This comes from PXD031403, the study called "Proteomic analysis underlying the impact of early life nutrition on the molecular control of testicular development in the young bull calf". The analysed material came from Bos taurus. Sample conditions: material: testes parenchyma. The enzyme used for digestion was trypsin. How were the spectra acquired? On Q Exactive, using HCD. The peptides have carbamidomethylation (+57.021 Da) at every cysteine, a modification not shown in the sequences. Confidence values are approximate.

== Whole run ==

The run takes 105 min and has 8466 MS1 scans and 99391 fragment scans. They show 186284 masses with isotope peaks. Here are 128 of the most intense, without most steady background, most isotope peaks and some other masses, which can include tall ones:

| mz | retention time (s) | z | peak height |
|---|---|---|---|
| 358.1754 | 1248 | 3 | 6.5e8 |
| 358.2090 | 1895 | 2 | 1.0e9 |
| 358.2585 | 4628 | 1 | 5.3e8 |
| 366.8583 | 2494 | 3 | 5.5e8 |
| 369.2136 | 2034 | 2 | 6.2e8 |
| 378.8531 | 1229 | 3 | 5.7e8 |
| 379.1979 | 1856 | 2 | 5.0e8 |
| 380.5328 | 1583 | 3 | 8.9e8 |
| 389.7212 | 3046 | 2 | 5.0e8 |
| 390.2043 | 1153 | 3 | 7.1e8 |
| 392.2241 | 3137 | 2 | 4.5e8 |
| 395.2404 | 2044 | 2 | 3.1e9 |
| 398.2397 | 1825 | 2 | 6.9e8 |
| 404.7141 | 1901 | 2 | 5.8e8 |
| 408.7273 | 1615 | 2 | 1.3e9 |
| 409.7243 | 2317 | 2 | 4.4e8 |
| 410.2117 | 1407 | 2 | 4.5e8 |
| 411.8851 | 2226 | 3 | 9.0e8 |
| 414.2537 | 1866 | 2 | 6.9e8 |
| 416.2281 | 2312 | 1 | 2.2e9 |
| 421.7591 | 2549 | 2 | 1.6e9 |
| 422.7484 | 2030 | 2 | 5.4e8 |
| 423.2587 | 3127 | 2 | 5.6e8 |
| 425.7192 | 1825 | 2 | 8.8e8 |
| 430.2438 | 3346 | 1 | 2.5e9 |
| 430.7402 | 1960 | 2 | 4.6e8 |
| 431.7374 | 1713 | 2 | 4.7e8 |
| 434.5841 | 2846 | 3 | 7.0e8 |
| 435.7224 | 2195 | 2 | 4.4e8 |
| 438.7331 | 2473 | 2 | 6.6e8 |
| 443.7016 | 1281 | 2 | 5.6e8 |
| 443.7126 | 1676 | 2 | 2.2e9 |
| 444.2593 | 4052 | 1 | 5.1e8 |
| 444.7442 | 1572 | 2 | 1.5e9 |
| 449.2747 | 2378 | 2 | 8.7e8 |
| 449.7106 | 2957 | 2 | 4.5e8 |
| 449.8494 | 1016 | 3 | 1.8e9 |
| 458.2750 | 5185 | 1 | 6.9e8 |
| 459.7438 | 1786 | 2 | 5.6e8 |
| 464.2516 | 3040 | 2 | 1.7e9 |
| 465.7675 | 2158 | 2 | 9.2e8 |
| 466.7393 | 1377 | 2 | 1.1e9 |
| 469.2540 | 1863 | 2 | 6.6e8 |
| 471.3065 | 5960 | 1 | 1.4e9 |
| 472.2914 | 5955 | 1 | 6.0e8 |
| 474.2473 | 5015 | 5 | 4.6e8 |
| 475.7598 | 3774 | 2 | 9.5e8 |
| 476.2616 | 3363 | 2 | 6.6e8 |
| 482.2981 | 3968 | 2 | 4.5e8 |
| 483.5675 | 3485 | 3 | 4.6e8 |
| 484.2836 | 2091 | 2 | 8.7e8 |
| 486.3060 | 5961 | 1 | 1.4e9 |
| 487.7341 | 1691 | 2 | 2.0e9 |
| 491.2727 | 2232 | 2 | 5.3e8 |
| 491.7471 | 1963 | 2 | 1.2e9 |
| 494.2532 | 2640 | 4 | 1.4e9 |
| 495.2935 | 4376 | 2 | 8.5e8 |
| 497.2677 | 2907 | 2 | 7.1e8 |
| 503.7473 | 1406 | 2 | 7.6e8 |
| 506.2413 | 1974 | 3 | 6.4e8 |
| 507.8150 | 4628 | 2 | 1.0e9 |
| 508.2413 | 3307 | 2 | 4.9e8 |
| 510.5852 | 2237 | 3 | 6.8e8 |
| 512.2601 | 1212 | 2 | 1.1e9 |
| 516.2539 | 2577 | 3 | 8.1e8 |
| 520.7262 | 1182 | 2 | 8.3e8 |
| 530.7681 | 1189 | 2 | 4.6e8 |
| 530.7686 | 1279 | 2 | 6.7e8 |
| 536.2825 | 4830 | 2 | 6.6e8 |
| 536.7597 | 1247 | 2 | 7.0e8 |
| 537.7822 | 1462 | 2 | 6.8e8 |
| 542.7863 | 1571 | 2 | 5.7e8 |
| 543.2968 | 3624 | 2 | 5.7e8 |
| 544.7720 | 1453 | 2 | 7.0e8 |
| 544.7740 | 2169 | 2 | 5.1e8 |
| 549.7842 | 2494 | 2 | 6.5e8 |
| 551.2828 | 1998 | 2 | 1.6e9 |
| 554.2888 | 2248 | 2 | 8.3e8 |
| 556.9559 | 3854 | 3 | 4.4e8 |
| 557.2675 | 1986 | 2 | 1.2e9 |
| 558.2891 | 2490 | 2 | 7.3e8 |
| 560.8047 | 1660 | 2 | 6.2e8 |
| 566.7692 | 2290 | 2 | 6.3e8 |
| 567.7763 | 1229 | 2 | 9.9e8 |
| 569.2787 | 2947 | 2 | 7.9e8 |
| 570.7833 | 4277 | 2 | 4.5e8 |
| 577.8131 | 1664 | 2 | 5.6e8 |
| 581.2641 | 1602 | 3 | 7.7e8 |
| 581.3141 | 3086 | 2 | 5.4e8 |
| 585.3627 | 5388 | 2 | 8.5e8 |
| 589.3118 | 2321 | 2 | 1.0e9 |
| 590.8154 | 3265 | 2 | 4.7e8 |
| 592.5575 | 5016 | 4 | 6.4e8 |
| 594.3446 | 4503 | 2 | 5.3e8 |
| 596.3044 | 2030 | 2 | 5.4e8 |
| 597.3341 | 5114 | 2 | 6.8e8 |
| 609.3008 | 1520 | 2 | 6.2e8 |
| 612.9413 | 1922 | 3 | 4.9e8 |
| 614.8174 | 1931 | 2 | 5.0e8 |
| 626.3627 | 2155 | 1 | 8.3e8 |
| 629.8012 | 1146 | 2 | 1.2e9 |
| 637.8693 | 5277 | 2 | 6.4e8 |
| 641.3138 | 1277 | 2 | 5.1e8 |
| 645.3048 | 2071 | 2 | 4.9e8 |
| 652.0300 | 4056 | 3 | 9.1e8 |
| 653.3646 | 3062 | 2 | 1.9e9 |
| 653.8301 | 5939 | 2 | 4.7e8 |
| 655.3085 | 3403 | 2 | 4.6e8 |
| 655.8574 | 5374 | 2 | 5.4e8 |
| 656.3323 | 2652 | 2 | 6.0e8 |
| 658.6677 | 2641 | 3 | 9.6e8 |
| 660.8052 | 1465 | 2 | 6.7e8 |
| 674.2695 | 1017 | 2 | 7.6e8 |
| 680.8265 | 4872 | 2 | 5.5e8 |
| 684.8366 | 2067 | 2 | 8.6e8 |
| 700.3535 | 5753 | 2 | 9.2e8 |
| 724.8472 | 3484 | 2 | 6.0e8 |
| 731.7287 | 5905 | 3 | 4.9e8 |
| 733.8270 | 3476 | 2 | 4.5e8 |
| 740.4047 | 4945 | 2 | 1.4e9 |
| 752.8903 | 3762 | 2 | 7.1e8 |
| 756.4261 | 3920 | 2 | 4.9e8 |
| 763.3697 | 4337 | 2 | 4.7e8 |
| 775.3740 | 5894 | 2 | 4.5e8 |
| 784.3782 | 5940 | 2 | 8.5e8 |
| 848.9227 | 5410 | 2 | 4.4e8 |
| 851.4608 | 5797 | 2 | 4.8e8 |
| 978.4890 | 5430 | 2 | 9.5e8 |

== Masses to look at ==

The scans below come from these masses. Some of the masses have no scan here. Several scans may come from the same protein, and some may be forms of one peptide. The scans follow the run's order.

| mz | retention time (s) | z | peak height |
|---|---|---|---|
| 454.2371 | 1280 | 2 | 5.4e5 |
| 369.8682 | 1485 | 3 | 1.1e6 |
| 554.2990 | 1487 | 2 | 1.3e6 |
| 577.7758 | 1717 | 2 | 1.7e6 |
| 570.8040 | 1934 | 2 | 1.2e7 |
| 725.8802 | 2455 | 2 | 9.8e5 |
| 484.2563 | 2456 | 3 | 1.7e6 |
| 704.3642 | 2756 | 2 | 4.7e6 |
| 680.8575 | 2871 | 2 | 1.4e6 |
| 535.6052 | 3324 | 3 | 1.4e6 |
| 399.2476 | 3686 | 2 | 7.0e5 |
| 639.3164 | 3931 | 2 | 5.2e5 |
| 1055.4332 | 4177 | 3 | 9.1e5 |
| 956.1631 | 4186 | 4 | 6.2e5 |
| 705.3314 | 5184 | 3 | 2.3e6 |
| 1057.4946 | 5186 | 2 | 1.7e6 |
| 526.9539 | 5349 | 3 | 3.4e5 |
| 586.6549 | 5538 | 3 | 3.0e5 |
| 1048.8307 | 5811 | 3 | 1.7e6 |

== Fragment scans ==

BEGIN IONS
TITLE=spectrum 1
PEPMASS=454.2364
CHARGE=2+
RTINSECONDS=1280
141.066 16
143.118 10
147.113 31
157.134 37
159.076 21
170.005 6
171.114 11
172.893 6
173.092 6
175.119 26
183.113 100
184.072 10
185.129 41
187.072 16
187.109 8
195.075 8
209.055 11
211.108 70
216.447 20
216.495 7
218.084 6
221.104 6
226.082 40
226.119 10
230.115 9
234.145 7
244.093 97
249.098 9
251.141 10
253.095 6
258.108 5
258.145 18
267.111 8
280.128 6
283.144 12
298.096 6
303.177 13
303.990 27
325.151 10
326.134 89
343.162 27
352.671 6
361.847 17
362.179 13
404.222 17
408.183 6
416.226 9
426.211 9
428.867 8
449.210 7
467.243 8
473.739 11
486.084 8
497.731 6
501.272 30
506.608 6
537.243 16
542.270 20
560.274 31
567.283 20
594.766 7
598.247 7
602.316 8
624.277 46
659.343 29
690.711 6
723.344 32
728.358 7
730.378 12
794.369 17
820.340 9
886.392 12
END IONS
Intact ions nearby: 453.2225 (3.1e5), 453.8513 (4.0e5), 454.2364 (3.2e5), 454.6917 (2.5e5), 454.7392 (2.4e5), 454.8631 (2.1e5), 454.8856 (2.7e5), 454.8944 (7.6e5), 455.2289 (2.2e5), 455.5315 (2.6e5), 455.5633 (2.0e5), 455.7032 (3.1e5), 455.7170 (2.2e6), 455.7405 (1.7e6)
Putative IDs:
#1 LAVSSM(ox)GAR	99%
Source protein: protein-tyrosine-phosphatase (PTPN9, F1N6W1)
Fragment ions: 624.277 y6+, 185.129 b2+, 157.134 a2+, 723.344 y7+, 560.274 y6-CH4SO+, 659.343 y7-CH4SO+, 175.119 y1+, 537.243 y5+, 362.179 y7++, 303.177 y3+

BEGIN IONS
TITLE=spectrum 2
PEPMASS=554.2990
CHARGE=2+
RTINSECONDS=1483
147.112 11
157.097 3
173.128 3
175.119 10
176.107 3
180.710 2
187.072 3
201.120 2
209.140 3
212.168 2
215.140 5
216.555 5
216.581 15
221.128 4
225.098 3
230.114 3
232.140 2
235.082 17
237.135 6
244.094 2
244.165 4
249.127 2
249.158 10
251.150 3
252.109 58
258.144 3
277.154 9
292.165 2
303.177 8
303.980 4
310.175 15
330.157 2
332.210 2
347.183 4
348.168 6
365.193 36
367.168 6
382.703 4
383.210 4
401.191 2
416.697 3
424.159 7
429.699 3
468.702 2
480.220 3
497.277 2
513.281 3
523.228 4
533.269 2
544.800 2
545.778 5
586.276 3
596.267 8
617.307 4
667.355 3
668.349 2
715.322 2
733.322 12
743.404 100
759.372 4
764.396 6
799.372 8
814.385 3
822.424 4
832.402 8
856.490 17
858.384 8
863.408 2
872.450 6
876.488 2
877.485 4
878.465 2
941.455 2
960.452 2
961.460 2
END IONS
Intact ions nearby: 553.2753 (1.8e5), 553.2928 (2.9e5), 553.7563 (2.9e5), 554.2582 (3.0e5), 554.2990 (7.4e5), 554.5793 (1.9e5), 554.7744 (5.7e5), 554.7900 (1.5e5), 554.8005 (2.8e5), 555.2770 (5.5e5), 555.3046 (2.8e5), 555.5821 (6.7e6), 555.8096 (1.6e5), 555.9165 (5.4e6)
Putative IDs:
#1 NHIPITEQR	99%
Source protein: Gem-associated protein 6 (GEMIN6, Q2KHW8)
Fragment ions: 743.404 y6+, 252.109 b2+, 365.193 b3+, 856.490 y7+, 235.082 b2-NH3+, 175.119 y1+, 303.177 y2+, 348.168 b3-NH3+, 215.140 internal-IT, 347.183 b3-H2O+, 251.150 internal-HI, 533.269 y4+, 497.277 y8++

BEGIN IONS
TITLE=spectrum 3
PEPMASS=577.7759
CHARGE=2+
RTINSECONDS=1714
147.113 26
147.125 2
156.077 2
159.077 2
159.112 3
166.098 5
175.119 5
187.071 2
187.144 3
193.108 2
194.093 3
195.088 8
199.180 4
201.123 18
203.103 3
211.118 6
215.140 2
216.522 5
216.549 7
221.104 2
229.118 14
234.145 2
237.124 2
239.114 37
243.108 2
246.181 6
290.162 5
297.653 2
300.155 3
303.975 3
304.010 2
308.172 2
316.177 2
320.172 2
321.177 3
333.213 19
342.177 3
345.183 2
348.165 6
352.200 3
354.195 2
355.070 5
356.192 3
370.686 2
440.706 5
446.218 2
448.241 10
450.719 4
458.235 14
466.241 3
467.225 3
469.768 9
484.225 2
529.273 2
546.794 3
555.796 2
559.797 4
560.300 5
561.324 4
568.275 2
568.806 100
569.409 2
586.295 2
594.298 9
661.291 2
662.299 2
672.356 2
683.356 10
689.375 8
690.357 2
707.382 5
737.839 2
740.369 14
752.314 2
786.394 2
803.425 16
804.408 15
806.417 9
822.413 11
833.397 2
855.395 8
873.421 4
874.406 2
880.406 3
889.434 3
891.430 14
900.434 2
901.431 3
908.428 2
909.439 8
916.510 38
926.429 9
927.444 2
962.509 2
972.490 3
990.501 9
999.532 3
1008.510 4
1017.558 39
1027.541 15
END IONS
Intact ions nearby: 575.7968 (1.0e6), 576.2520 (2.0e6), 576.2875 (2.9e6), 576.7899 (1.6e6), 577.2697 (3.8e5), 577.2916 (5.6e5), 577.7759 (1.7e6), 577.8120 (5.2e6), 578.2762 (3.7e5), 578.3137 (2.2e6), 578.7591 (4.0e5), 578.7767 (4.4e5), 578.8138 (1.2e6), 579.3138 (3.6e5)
Putative IDs:
#1 DLADGPGAPADR	99%
Source protein: Synaptosomal-associated protein 29 (SNAP29, Q0II86)
Fragment ions: 201.123 a2+, 229.118 b2+, 740.369 y8+, 458.235 y4+, 926.429 y10+, 855.395 y9+, 175.119 y1+, 342.177 y7++, 300.155 b3+, 370.686 y8++, 586.295 y6+, 529.273 y5+, 908.428 y10-H2O+
Probable co-eluting peptide: HTLNQIDSVK, charge 2, m/z 577.81; its peaks: 147.113 y1+, 239.114 b2+, 246.181 y2+, 333.213 y3+, 352.200 b3+, 448.241 y4+, 466.241 b4+, 561.324 y5+, 594.298 b5+, 707.382 b6+, 803.425 y7+, 822.413 b7+, 909.439 b8+, 916.510 y8+, 1008.510 b9+, 1017.558 y9+

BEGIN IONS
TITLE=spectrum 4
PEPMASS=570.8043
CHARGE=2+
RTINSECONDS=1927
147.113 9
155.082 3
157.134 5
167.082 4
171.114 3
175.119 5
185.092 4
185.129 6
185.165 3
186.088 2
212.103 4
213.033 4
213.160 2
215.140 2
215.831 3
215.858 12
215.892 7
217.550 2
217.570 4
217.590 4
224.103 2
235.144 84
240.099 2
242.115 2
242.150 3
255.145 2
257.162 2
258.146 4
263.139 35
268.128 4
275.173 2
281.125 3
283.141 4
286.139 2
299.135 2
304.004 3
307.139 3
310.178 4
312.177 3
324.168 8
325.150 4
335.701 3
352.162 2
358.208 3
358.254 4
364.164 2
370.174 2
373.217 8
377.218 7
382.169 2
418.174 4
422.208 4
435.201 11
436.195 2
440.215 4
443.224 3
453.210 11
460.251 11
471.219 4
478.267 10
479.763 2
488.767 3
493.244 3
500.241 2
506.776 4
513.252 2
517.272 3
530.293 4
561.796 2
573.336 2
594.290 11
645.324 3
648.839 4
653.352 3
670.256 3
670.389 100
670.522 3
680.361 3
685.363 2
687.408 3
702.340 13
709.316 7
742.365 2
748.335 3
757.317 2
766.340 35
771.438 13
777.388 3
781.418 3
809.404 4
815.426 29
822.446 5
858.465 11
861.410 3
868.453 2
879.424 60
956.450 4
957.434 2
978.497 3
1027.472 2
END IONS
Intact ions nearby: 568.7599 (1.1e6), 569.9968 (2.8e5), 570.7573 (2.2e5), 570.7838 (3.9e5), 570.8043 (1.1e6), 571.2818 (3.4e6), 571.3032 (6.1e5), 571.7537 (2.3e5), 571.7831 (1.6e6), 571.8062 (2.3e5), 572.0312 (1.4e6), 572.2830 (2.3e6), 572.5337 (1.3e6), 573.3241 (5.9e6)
Putative IDs:
#1 AGGPSTPLSPTR	99%
Source protein: Lamin-B2 (LMNB2, F1MJI7)
Fragment ions: 670.389 y6+, 771.438 y7+, 460.251 y4+, 453.210 b6-H2O+, 858.465 y8+, 478.267 y9++, 373.217 y3+, 377.218 y7-H2O++, 175.119 y1+, 471.219 b6+, 268.128 internal-PST-H2O, 212.103 internal-GGP, 283.141 b4+, 506.776 y10++, 335.701 y6++, 443.224 y4-NH3+, 352.162 b5-H2O+, 573.336 y5+, 186.088 b3+, 242.115 internal-GPS, 561.796 p-H2O++, 370.174 b5+, 286.139 internal-PST, 255.145 a4+, 299.135 internal-GGPS, 224.103 internal-GPS-H2O
Probable co-eluting peptide: YVLGDTAM(ox)QK, charge 2, m/z 571.28; its peaks: 147.113 y1+, 263.139 b2+, 275.173 y2+, 422.208 y3+, 493.244 y4+, 594.290 y5+, 709.316 y6+, 766.340 y7+, 879.424 y8+, 978.497 y9+

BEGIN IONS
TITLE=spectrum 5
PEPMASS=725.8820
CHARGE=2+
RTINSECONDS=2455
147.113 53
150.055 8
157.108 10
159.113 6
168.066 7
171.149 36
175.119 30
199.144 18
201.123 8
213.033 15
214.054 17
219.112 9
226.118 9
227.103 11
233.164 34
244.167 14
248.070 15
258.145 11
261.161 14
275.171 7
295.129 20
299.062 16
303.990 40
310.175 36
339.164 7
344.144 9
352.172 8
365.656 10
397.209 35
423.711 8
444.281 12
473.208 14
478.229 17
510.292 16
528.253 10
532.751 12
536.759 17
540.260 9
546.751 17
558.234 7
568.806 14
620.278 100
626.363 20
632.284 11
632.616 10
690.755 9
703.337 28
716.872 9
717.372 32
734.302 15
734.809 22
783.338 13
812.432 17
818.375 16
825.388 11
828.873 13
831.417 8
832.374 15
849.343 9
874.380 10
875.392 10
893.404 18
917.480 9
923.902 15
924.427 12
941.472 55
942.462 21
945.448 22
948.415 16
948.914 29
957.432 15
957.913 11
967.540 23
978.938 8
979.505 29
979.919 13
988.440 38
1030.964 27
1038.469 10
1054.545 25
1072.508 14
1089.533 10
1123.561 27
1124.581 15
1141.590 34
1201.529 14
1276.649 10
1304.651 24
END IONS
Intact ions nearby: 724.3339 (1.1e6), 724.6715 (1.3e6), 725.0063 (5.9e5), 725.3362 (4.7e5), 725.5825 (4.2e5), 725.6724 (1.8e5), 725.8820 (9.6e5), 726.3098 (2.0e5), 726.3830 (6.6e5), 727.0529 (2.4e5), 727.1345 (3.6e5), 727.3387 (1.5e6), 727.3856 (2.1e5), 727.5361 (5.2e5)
Putative IDs:
#1 RQVLEGEEISYK	99%
Source protein: Lamin-B2 (LMNB2, F1MJI7)
Fragment ions: 941.472 b8+, 147.113 y1+, 310.175 y2+, 397.209 y3+, 1141.590 b10+, 717.372 p-NH3++, 1123.561 b10-H2O+, 1054.545 b9+, 1304.651 b11+, 626.363 b5+, 812.432 b7+, 510.292 y4+, 825.388 y7+, 1276.649 y11-H2O+, 716.872 p-H2O++

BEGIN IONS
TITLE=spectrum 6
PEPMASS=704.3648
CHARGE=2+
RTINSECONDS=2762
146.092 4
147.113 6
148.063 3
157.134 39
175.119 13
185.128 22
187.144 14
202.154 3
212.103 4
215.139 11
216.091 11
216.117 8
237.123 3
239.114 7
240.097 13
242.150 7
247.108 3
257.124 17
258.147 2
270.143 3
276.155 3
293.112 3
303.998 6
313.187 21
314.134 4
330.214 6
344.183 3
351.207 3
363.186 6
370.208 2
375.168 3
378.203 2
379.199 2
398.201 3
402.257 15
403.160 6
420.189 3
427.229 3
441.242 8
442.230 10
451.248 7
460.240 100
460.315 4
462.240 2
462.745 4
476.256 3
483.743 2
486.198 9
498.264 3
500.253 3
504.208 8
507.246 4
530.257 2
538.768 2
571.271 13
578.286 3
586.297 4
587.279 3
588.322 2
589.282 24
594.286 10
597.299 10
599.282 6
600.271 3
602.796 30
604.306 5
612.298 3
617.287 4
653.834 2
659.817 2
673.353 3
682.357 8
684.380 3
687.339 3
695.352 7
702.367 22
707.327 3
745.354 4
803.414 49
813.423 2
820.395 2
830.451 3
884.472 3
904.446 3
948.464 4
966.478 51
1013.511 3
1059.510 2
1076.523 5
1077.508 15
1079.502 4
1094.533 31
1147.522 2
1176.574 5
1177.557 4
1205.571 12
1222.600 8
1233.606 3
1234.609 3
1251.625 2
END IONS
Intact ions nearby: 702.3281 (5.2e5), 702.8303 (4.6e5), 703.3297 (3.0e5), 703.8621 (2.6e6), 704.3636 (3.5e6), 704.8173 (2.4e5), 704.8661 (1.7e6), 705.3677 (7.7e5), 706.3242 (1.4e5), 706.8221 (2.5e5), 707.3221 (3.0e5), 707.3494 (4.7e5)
Putative IDs:
#1 TLYEAELADARR	99%
Source protein: Lamin-B2 (LMNB2, F1MJI7)
Fragment ions: 402.257 y3+, 1077.508 b10+, 187.144 a2+, 175.119 y1+, 215.139 b2+, 597.299 y10++, 451.248 y8++, 695.352 p-H2O++, 1176.574 y10-NH3+, 507.246 b4+, 1234.609 b11+ iso1, 1233.606 b11+, 684.380 y6-NH3+, 578.286 b5+, 351.207 y6++, 1013.511 y9-NH3+, 884.472 y8-NH3+, 707.327 b6+, 830.451 y7+, 500.253 y4-NH3+, 378.203 b3+, 588.322 y5+, 1059.510 b10-H2O+, 653.834 y11++, 813.423 y7-NH3+
Probable co-eluting peptide: ALQQYTLEPSEK, charge 2, m/z 703.86; its peaks: 147.113 y1+, 185.128 b2+, 276.155 y2+, 313.187 b3+, 363.186 y3+, 460.240 y4+, 589.282 y5+, 604.306 b5+, 702.367 y6+, 803.414 y7+, 966.478 y8+, 1094.533 y9+, 1222.600 y10+

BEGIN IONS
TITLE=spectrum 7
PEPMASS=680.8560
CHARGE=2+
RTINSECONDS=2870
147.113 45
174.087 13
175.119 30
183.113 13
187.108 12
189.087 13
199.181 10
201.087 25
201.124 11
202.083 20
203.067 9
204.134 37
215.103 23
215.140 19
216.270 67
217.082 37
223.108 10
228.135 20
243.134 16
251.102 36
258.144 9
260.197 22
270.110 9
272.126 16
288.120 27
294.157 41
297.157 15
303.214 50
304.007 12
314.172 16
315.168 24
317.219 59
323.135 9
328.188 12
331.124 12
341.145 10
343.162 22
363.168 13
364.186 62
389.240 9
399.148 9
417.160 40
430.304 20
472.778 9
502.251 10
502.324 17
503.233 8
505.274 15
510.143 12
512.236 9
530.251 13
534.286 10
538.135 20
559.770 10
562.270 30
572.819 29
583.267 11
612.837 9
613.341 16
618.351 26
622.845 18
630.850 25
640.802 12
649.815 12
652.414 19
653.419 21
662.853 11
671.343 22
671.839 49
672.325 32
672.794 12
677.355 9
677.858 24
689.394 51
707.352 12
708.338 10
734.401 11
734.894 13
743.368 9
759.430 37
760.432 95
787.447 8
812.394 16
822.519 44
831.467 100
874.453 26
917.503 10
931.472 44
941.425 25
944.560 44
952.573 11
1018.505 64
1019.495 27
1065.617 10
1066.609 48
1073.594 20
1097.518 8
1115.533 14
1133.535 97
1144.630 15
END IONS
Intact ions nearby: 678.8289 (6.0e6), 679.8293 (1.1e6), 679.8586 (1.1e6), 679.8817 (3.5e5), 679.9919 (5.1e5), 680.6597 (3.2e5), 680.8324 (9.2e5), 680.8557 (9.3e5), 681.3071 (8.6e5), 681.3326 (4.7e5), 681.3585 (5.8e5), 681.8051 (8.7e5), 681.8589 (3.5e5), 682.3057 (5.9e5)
Putative IDs:
#1 SEAELAAALSDKR	99%
Source protein: Lamin-B2 (LMNB2, F1MJI7)
Fragment ions: 831.467 y8+, 760.432 y7+, 689.394 y6+, 303.214 y2+, 944.560 y9+, 417.160 b4+, 217.082 b2+, 672.325 b7+, 175.119 y1+, 572.819 y11++, 288.120 b3+, 618.351 y5+, 1073.594 y10+, 314.172 internal-AEL, 505.274 y4+, 1144.630 y11+, 189.087 a2+, 530.251 b5+, 583.267 b6-H2O+, 502.251 a5+, 399.148 b4-H2O+, 472.778 y9++, 270.110 b3-H2O+, 512.236 b5-H2O+, 743.368 b8+

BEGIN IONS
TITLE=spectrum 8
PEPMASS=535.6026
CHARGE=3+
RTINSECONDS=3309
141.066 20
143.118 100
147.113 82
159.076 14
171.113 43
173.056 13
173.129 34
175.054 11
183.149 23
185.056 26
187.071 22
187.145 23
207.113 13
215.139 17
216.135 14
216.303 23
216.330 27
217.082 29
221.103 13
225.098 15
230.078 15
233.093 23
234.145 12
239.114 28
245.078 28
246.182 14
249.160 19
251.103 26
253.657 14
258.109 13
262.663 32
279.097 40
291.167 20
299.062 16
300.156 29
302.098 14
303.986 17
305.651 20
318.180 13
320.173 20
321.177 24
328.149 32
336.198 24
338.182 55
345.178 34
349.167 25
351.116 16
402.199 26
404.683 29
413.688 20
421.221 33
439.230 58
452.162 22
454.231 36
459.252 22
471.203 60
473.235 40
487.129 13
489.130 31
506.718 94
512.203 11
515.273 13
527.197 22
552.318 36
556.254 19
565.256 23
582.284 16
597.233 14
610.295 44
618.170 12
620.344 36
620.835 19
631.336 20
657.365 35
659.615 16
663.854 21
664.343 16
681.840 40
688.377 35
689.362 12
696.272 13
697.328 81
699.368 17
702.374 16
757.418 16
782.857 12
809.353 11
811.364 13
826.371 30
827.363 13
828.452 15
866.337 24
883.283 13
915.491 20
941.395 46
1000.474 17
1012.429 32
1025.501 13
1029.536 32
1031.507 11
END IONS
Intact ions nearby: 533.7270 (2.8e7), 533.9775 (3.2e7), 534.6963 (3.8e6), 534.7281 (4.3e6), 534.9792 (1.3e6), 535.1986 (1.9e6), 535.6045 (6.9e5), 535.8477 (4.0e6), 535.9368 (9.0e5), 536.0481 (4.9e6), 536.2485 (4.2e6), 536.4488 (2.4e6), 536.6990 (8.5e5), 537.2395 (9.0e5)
Putative IDs:
#1 YDSPINSASHVLSSK	90%
Source protein: Actin binding LIM protein 1 (ABLIM1, A0A3Q1MQ81)
Fragment ions: 147.113 y1+, 279.097 b2+, 620.344 y12++, 1029.536 y10+, 251.103 a2+, 321.177 y3+, 663.854 y13++, 915.491 y9+, 757.418 y7+, 828.452 y8+, 216.135 y2-H2O+, 515.273 y10++, 234.145 y2+

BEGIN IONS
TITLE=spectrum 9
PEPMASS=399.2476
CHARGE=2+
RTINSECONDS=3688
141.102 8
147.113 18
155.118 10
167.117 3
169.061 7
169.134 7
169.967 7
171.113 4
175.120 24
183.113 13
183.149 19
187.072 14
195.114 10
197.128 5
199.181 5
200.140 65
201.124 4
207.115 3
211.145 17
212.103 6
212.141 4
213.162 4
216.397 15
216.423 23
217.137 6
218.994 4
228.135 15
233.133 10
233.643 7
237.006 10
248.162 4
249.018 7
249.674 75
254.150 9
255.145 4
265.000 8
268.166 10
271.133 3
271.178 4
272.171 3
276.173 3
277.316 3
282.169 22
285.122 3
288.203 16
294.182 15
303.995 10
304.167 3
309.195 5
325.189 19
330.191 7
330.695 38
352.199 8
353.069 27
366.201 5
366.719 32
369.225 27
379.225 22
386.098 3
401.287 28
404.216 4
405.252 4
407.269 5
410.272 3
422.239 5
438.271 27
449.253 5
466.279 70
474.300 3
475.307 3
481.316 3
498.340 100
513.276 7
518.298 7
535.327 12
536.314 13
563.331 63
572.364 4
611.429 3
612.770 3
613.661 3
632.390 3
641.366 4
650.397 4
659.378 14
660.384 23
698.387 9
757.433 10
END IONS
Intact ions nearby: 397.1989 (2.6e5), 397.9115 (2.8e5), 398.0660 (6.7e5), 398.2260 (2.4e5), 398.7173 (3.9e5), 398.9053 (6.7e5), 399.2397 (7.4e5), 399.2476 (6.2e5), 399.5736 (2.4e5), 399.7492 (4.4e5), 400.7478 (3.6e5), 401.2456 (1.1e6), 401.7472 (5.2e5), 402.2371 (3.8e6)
Putative IDs:
#1 EGLPLIR	95%
Source protein: Coagulation factor V (F5, Q28107)
Fragment ions: 498.340 y4+, 249.674 y4++, 401.287 y3+, 175.120 y1+, 288.203 y2+, 187.072 b2+, 268.166 internal-GLP, 169.061 b2-H2O+, 271.178 y2-NH3+, 481.316 y4-NH3+, 611.429 y5+

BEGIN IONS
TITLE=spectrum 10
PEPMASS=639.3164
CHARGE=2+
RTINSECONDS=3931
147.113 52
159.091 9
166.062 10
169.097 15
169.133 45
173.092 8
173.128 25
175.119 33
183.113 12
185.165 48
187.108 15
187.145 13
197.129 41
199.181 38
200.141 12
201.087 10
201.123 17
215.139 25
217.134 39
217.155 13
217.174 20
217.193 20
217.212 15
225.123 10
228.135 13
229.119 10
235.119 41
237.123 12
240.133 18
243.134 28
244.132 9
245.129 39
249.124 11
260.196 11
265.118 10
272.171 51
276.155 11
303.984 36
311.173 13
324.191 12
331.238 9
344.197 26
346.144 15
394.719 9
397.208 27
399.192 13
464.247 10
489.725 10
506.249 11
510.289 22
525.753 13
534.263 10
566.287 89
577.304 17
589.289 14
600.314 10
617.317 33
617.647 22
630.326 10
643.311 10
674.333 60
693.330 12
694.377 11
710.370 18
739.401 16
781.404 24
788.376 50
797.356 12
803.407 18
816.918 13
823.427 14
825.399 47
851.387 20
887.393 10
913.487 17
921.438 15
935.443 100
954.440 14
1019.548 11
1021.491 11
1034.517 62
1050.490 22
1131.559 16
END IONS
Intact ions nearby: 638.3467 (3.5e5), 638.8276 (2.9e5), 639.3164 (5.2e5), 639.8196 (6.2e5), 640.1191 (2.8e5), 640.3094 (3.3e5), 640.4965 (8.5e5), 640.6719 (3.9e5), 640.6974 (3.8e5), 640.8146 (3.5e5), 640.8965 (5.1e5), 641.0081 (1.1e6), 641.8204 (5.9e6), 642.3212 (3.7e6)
Against scan 5, the neutral mass is about 173.13 Da lighter. Shared peaks include scan 5's y1+, y3+, y4+ and y7+.
Putative IDs:
#1 (pyro)-QVLEGEEISYK	90%
Source protein: Lamin-B2 (LMNB2, F1MJI7)
Fragment ions: 147.113 y1+, 825.399 y7+, 397.208 y3+, 1050.490 y9-NH3+, 510.289 y4+, 954.440 y8+, 525.753 y9-NH3++, 183.113 a2+, 324.191 b3+, 534.263 y9++
Probable co-eluting peptide: FPVFNPATEEK, charge 2, m/z 639.82; its peaks: 245.129 b2+, 276.155 y2+, 344.197 b3+, 674.333 y6+, 788.376 y7+, 935.443 y8+, 1034.517 y9+, 1131.559 y10+

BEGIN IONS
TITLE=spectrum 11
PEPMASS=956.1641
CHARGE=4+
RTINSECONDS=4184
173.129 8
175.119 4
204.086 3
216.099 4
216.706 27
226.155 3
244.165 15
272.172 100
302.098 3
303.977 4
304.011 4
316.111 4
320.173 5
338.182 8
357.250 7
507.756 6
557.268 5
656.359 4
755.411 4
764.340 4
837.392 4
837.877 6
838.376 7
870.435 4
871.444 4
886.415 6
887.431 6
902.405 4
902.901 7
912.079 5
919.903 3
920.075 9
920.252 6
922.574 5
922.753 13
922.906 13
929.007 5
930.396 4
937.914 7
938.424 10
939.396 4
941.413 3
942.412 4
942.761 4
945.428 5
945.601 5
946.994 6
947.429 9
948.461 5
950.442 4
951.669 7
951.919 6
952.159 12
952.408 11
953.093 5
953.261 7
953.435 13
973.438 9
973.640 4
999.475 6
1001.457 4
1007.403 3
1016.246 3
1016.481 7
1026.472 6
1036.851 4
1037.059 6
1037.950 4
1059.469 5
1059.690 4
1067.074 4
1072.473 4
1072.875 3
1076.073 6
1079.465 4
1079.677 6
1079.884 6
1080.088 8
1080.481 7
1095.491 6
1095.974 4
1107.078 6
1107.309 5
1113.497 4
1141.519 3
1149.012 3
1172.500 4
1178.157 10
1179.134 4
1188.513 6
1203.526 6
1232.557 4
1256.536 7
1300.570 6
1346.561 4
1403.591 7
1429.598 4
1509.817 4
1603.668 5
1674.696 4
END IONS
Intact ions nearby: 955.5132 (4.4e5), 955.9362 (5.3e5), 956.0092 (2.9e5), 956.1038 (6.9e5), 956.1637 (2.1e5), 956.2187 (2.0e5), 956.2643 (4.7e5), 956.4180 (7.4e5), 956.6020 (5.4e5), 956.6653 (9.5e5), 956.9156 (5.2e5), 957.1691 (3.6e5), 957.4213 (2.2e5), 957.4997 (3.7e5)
Putative IDs:
#1 QSSVVRETEN(deam)GEEGEDEAAEFGEEDLFHQQGDPR	90%
Source protein: Lamin-B2 (LMNB2, F1MJI7)
Fragment ions: 272.172 y2+, 973.438 y17++, 838.376 y14++ iso1, 951.669 p-H2O++++, 937.914 y16++, 902.901 y15++ iso1, 1403.591 y25++, 1016.481 b9+, 999.475 b9-NH3+, 951.919 p-NH3++++, 1300.570 b12-NH3+, 1188.513 y21++, 1095.491 y19++, 837.877 y14++, 557.268 b10-H2O++, 216.099 b2+, 1429.598 b13-NH3+, 871.444 b8-NH3+ iso1, 837.392 y7+, 175.119 y1+, 1113.497 b10-H2O+, 1037.950 y18++, 870.435 b8-NH3+, 902.405 y15++, 764.340 y13++, 302.098 internal-EN(deam)G

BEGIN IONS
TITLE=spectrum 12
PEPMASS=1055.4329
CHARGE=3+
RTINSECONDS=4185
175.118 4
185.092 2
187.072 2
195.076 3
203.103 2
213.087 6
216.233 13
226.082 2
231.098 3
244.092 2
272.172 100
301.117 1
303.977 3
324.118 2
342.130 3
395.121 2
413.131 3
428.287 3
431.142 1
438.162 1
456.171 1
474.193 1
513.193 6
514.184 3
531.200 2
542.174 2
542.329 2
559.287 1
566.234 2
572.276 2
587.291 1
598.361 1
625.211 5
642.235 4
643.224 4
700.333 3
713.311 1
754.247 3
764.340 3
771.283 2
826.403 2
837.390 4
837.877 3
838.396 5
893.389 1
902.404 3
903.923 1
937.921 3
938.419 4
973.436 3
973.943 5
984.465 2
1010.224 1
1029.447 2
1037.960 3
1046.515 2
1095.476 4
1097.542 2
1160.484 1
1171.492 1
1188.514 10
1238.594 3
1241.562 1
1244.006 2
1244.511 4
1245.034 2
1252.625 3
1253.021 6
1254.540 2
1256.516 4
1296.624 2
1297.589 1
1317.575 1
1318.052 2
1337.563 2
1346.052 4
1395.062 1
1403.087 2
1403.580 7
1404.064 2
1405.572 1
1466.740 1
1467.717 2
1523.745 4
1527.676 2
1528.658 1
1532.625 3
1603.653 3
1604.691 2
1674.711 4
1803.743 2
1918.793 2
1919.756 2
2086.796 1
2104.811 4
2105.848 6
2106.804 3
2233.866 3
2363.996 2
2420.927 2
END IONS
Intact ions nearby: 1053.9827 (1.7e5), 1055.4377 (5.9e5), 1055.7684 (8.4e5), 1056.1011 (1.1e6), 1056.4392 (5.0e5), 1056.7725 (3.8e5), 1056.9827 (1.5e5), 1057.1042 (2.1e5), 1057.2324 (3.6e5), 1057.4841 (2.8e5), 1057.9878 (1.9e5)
Compared with scan 11, this peptide measures about 657.35 Da lighter. The peaks in common include scan 11's y13++, y14++, y15++, y16++, y17++, y18++, y19++ and y21++.
Putative IDs:
#1 ETENGEEGEDEAAEFGEEDLFHQQGDPR	99%
Source protein: Lamin-B2 (LMNB2, F1MJI7)
Fragment ions: 272.172 y2+, 1188.514 y21++, 513.193 b5-H2O+, 1253.021 y22++, 213.087 b2-H2O+, 973.943 y17++ iso1, 175.118 y1+, 642.235 b6-H2O+, 1346.052 y24++, 837.390 y7+, 938.419 y16++ iso1, 1095.476 y19++, 643.224 b6-NH3+, 1244.511 y22-NH3++, 764.340 y13++, 902.404 y15++, 973.436 y17++, 514.184 b5-NH3+, 700.333 y6+, 837.877 y14++, 342.130 b3-H2O+, 1037.960 y18++, 937.921 y16++, 231.098 b2+, 984.465 y8+, 244.092 internal-EN, 187.072 internal-GE, 1527.676 y13+, 1244.006 y22-H2O++, 1097.542 y9+, 203.103 a2+, 1029.447 y18-NH3++, 531.200 b5+, 572.276 y5+, 226.082 internal-EN-H2O, 771.283 b7-H2O+, 1403.087 y25++, 1337.563 y24-NH3++, 893.389 y15-H2O++, 431.142 internal-EGED, 456.171 b4-H2O+

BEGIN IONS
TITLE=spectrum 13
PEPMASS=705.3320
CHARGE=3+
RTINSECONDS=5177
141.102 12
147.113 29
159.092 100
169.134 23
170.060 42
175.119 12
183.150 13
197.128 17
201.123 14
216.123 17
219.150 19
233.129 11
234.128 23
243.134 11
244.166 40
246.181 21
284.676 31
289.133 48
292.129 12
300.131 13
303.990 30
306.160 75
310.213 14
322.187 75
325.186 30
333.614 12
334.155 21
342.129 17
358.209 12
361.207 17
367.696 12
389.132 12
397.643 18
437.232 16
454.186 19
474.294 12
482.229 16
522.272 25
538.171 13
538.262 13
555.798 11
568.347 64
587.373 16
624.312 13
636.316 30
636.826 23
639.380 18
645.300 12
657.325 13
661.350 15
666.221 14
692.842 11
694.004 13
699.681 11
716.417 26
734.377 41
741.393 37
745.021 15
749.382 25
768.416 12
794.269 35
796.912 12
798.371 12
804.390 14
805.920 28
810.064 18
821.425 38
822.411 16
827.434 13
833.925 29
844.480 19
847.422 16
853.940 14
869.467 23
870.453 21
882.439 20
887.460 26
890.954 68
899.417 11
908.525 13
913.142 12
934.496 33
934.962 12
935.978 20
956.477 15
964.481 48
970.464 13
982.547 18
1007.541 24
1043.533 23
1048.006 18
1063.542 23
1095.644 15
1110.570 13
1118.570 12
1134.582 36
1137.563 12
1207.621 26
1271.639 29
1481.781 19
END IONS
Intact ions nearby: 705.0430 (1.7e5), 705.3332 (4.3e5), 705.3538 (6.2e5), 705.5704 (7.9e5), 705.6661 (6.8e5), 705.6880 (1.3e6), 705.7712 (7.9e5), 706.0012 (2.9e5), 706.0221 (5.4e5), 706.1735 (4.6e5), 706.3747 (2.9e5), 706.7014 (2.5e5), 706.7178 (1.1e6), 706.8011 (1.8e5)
Putative IDs:
#1 DM(ox)M(ox)QQQLAEYQELLDVK	90%
Source protein: Lamin-B2 (LMNB2, F1MJI7)
Fragment ions: 794.269 b6+, 147.113 y1+, 716.417 y6+, 1207.621 y10+, 1007.541 y8+, 246.181 y2+, 844.480 y7+, 361.207 y3+, 587.373 y5+, 666.221 b5+, 538.171 b4+, 474.294 y4+, 1118.570 y9-H2O+
Probable co-eluting peptide: WFNGQPIHAELSPVTDFR, charge 3, m/z 705.35; its peaks: 175.119 y1+, 322.187 y2+, 334.155 b2+, 538.262 y4+, 934.496 y8+, 1063.542 y9+, 1134.582 y10+, 1271.639 y11+, 1481.781 y13+

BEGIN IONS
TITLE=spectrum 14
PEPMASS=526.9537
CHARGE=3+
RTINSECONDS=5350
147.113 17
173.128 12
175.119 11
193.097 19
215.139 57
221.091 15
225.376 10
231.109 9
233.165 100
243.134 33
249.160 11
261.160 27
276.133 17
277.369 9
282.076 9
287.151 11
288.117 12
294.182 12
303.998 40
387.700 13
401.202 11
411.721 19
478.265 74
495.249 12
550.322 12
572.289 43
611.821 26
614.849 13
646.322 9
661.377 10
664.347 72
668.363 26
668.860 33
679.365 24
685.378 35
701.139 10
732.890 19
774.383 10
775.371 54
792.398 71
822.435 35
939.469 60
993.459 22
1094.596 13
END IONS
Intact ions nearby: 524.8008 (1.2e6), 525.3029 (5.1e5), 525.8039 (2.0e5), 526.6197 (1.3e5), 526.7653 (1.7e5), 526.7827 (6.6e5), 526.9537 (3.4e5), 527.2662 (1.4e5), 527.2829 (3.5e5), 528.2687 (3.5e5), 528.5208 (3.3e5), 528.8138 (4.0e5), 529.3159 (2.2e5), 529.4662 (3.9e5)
Putative IDs:
#1 LELSEALHLGPGWR picked at isotope +1	99%
Source protein: U8 snoRNA-decapping enzyme (NUDT16, A1A4Q9)
Fragment ions: 215.139 a2+, 572.289 b5+, 685.378 y6+, 822.435 y7+, 243.134 b2+, 668.860 y12++ iso1, 611.821 y11++, 668.363 y12++, 732.890 y13++, 411.721 y7++, 288.117 internal-SEA, 175.119 y1+, 401.202 internal-LSEA

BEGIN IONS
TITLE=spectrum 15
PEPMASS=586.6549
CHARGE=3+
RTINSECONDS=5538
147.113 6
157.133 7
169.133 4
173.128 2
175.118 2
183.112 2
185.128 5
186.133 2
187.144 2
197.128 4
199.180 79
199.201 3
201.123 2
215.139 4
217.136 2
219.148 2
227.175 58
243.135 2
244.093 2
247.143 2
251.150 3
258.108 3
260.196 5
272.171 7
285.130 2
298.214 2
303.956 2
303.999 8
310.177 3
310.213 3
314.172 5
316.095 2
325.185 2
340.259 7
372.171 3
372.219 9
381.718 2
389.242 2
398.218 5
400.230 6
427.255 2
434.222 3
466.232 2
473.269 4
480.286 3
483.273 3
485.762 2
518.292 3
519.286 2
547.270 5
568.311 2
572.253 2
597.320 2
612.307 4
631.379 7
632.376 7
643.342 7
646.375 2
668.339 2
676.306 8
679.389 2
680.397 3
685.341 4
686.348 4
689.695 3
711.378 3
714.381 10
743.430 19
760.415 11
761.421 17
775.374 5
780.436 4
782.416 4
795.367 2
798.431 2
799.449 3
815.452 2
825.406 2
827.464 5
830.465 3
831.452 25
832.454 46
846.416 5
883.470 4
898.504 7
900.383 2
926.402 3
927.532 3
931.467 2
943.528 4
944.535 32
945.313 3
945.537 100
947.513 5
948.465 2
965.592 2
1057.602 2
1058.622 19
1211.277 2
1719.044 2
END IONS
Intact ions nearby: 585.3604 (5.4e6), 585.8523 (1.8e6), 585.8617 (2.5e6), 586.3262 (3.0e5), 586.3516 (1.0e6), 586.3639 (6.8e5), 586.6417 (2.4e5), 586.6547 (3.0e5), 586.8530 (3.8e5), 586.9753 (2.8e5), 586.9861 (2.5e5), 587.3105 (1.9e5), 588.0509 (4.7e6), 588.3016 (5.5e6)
Putative IDs:
#1 LLTLEQLTAVEM(ox)GAPR	99%
Source protein: U8 snoRNA-decapping enzyme (NUDT16, A1A4Q9)
Fragment ions: 199.180 a2+, 227.175 b2+, 676.306 y6+, 272.171 y2+, 400.230 y4+, 775.374 y7+, 846.416 y8+, 612.307 y6-CH4SO+, 782.416 y8-CH4SO+, 680.397 b6-H2O+, 310.213 b3-H2O+, 711.378 y7-CH4SO+, 175.118 y1+
Probable co-eluting peptide: IHFPLATYAPVISAEK, charge 3, m/z 586.33; its peaks: 147.113 y1+, 251.150 b2+, 398.218 b3+, 434.222 y4+, 646.375 y6+, 679.389 b6+, 743.430 y7+, 780.436 b7+

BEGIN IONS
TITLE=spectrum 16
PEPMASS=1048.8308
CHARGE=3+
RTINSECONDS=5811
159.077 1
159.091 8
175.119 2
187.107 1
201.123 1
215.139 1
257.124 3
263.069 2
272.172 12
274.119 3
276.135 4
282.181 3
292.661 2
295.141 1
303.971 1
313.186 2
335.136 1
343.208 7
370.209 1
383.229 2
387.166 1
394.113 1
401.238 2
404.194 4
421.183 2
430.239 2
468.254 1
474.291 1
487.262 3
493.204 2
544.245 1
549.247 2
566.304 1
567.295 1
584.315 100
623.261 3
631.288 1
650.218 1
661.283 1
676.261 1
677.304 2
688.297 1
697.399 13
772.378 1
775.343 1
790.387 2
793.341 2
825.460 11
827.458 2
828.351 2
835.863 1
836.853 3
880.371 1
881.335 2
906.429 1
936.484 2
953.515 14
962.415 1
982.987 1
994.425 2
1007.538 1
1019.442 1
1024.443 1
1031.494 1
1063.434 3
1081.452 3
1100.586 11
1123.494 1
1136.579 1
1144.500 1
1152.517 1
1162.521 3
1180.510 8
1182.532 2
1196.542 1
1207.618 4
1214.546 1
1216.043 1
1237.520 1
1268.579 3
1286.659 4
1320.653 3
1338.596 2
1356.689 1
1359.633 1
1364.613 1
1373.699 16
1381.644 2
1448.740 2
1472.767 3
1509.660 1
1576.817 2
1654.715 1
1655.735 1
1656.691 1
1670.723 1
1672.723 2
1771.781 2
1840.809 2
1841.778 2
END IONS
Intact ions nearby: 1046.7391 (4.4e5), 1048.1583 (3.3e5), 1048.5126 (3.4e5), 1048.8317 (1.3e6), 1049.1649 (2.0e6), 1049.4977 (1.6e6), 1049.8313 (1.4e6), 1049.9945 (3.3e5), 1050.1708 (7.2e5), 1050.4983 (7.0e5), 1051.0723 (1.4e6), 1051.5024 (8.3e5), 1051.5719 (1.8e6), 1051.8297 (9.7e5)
Putative IDs:
#1 VSITCSGSSSNVGTGNYVSWFQQIPGSAPR picked at isotope +1	90%
Fragment ions: 584.315 y6+, 1373.699 y12+, 953.515 y9+, 697.399 y7+, 272.172 y2+, 1100.586 y10+, 825.460 y8+, 159.091 imm W, 343.208 y3+, 1286.659 y11+, 404.194 internal-FQQ, 276.135 internal-FQ, 1472.767 y13+, 274.119 internal-SW, 487.262 y5+, 257.124 internal-QQ, 282.181 b3-H2O+, 1063.434 b11-NH3+, 401.238 b4+, 292.661 y6++, 936.484 y9-NH3+, 175.119 y1+, 430.239 y4+, 549.247 internal-SWFQ, 1840.809 b19-NH3+, 383.229 b4-H2O+, 421.183 internal-SWF, 370.209 internal-QQI, 215.139 internal-IT, 187.107 b2+, 1654.715 b17-NH3+, 567.295 y6-NH3+, 982.987 y18++, 468.254 y9-H2O++, 159.077 internal-GT, 201.123 internal-SI, 335.136 internal-GNY, 566.304 y6-H2O+

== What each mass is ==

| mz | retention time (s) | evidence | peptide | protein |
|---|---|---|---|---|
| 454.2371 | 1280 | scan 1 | LAVSSM(ox)GAR | PTPN9 |
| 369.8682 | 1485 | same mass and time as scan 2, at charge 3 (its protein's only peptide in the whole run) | NHIPITEQR | GEMIN6 (rests on one peptide) |
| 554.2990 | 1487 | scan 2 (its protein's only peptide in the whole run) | NHIPITEQR | GEMIN6 (rests on one peptide) |
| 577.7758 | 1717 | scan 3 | DLADGPGAPADR | SNAP29 |
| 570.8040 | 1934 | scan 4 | AGGPSTPLSPTR | LMNB2 |
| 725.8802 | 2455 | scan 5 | RQVLEGEEISYK | LMNB2 |
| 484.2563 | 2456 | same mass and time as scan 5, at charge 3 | RQVLEGEEISYK | LMNB2 |
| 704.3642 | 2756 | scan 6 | TLYEAELADARR | LMNB2 |
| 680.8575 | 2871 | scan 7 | SEAELAAALSDKR | LMNB2 |
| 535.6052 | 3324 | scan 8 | YDSPINSASHVLSSK | ABLIM1 |
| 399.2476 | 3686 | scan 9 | EGLPLIR | F5 |
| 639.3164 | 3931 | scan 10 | (pyro)-QVLEGEEISYK | LMNB2 |
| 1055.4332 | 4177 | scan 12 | ETENGEEGEDEAAEFGEEDLFHQQGDPR | LMNB2 |
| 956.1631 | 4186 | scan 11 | QSSVVRETEN(deam)GEEGEDEAAEFGEEDLFHQQGDPR | LMNB2 |
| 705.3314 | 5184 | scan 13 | DM(ox)M(ox)QQQLAEYQELLDVK | LMNB2 |
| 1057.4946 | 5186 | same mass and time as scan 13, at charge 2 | DM(ox)M(ox)QQQLAEYQELLDVK | LMNB2 |
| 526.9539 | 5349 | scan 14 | LELSEALHLGPGWR picked at isotope +1 | NUDT16 |
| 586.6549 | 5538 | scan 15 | LLTLEQLTAVEM(ox)GAPR | NUDT16 |
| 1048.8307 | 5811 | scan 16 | VSITCSGSSSNVGTGNYVSWFQQIPGSAPR picked at isotope +1 | - |

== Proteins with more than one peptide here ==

- Scans 4, 5, 6, 7, 10, 11, 12 and 13: 8 peptides of Lamin-B2 (LMNB2, F1MJI7). These scans cover residues 33-44, 98-109, 163-175, 369-385, 512-523 and 586-619 of its 628 residues.
- Scans 14 and 15: 2 peptides of U8 snoRNA-decapping enzyme (NUDT16, A1A4Q9). These scans cover residues 7-20 and 114-129 of its 195 residues.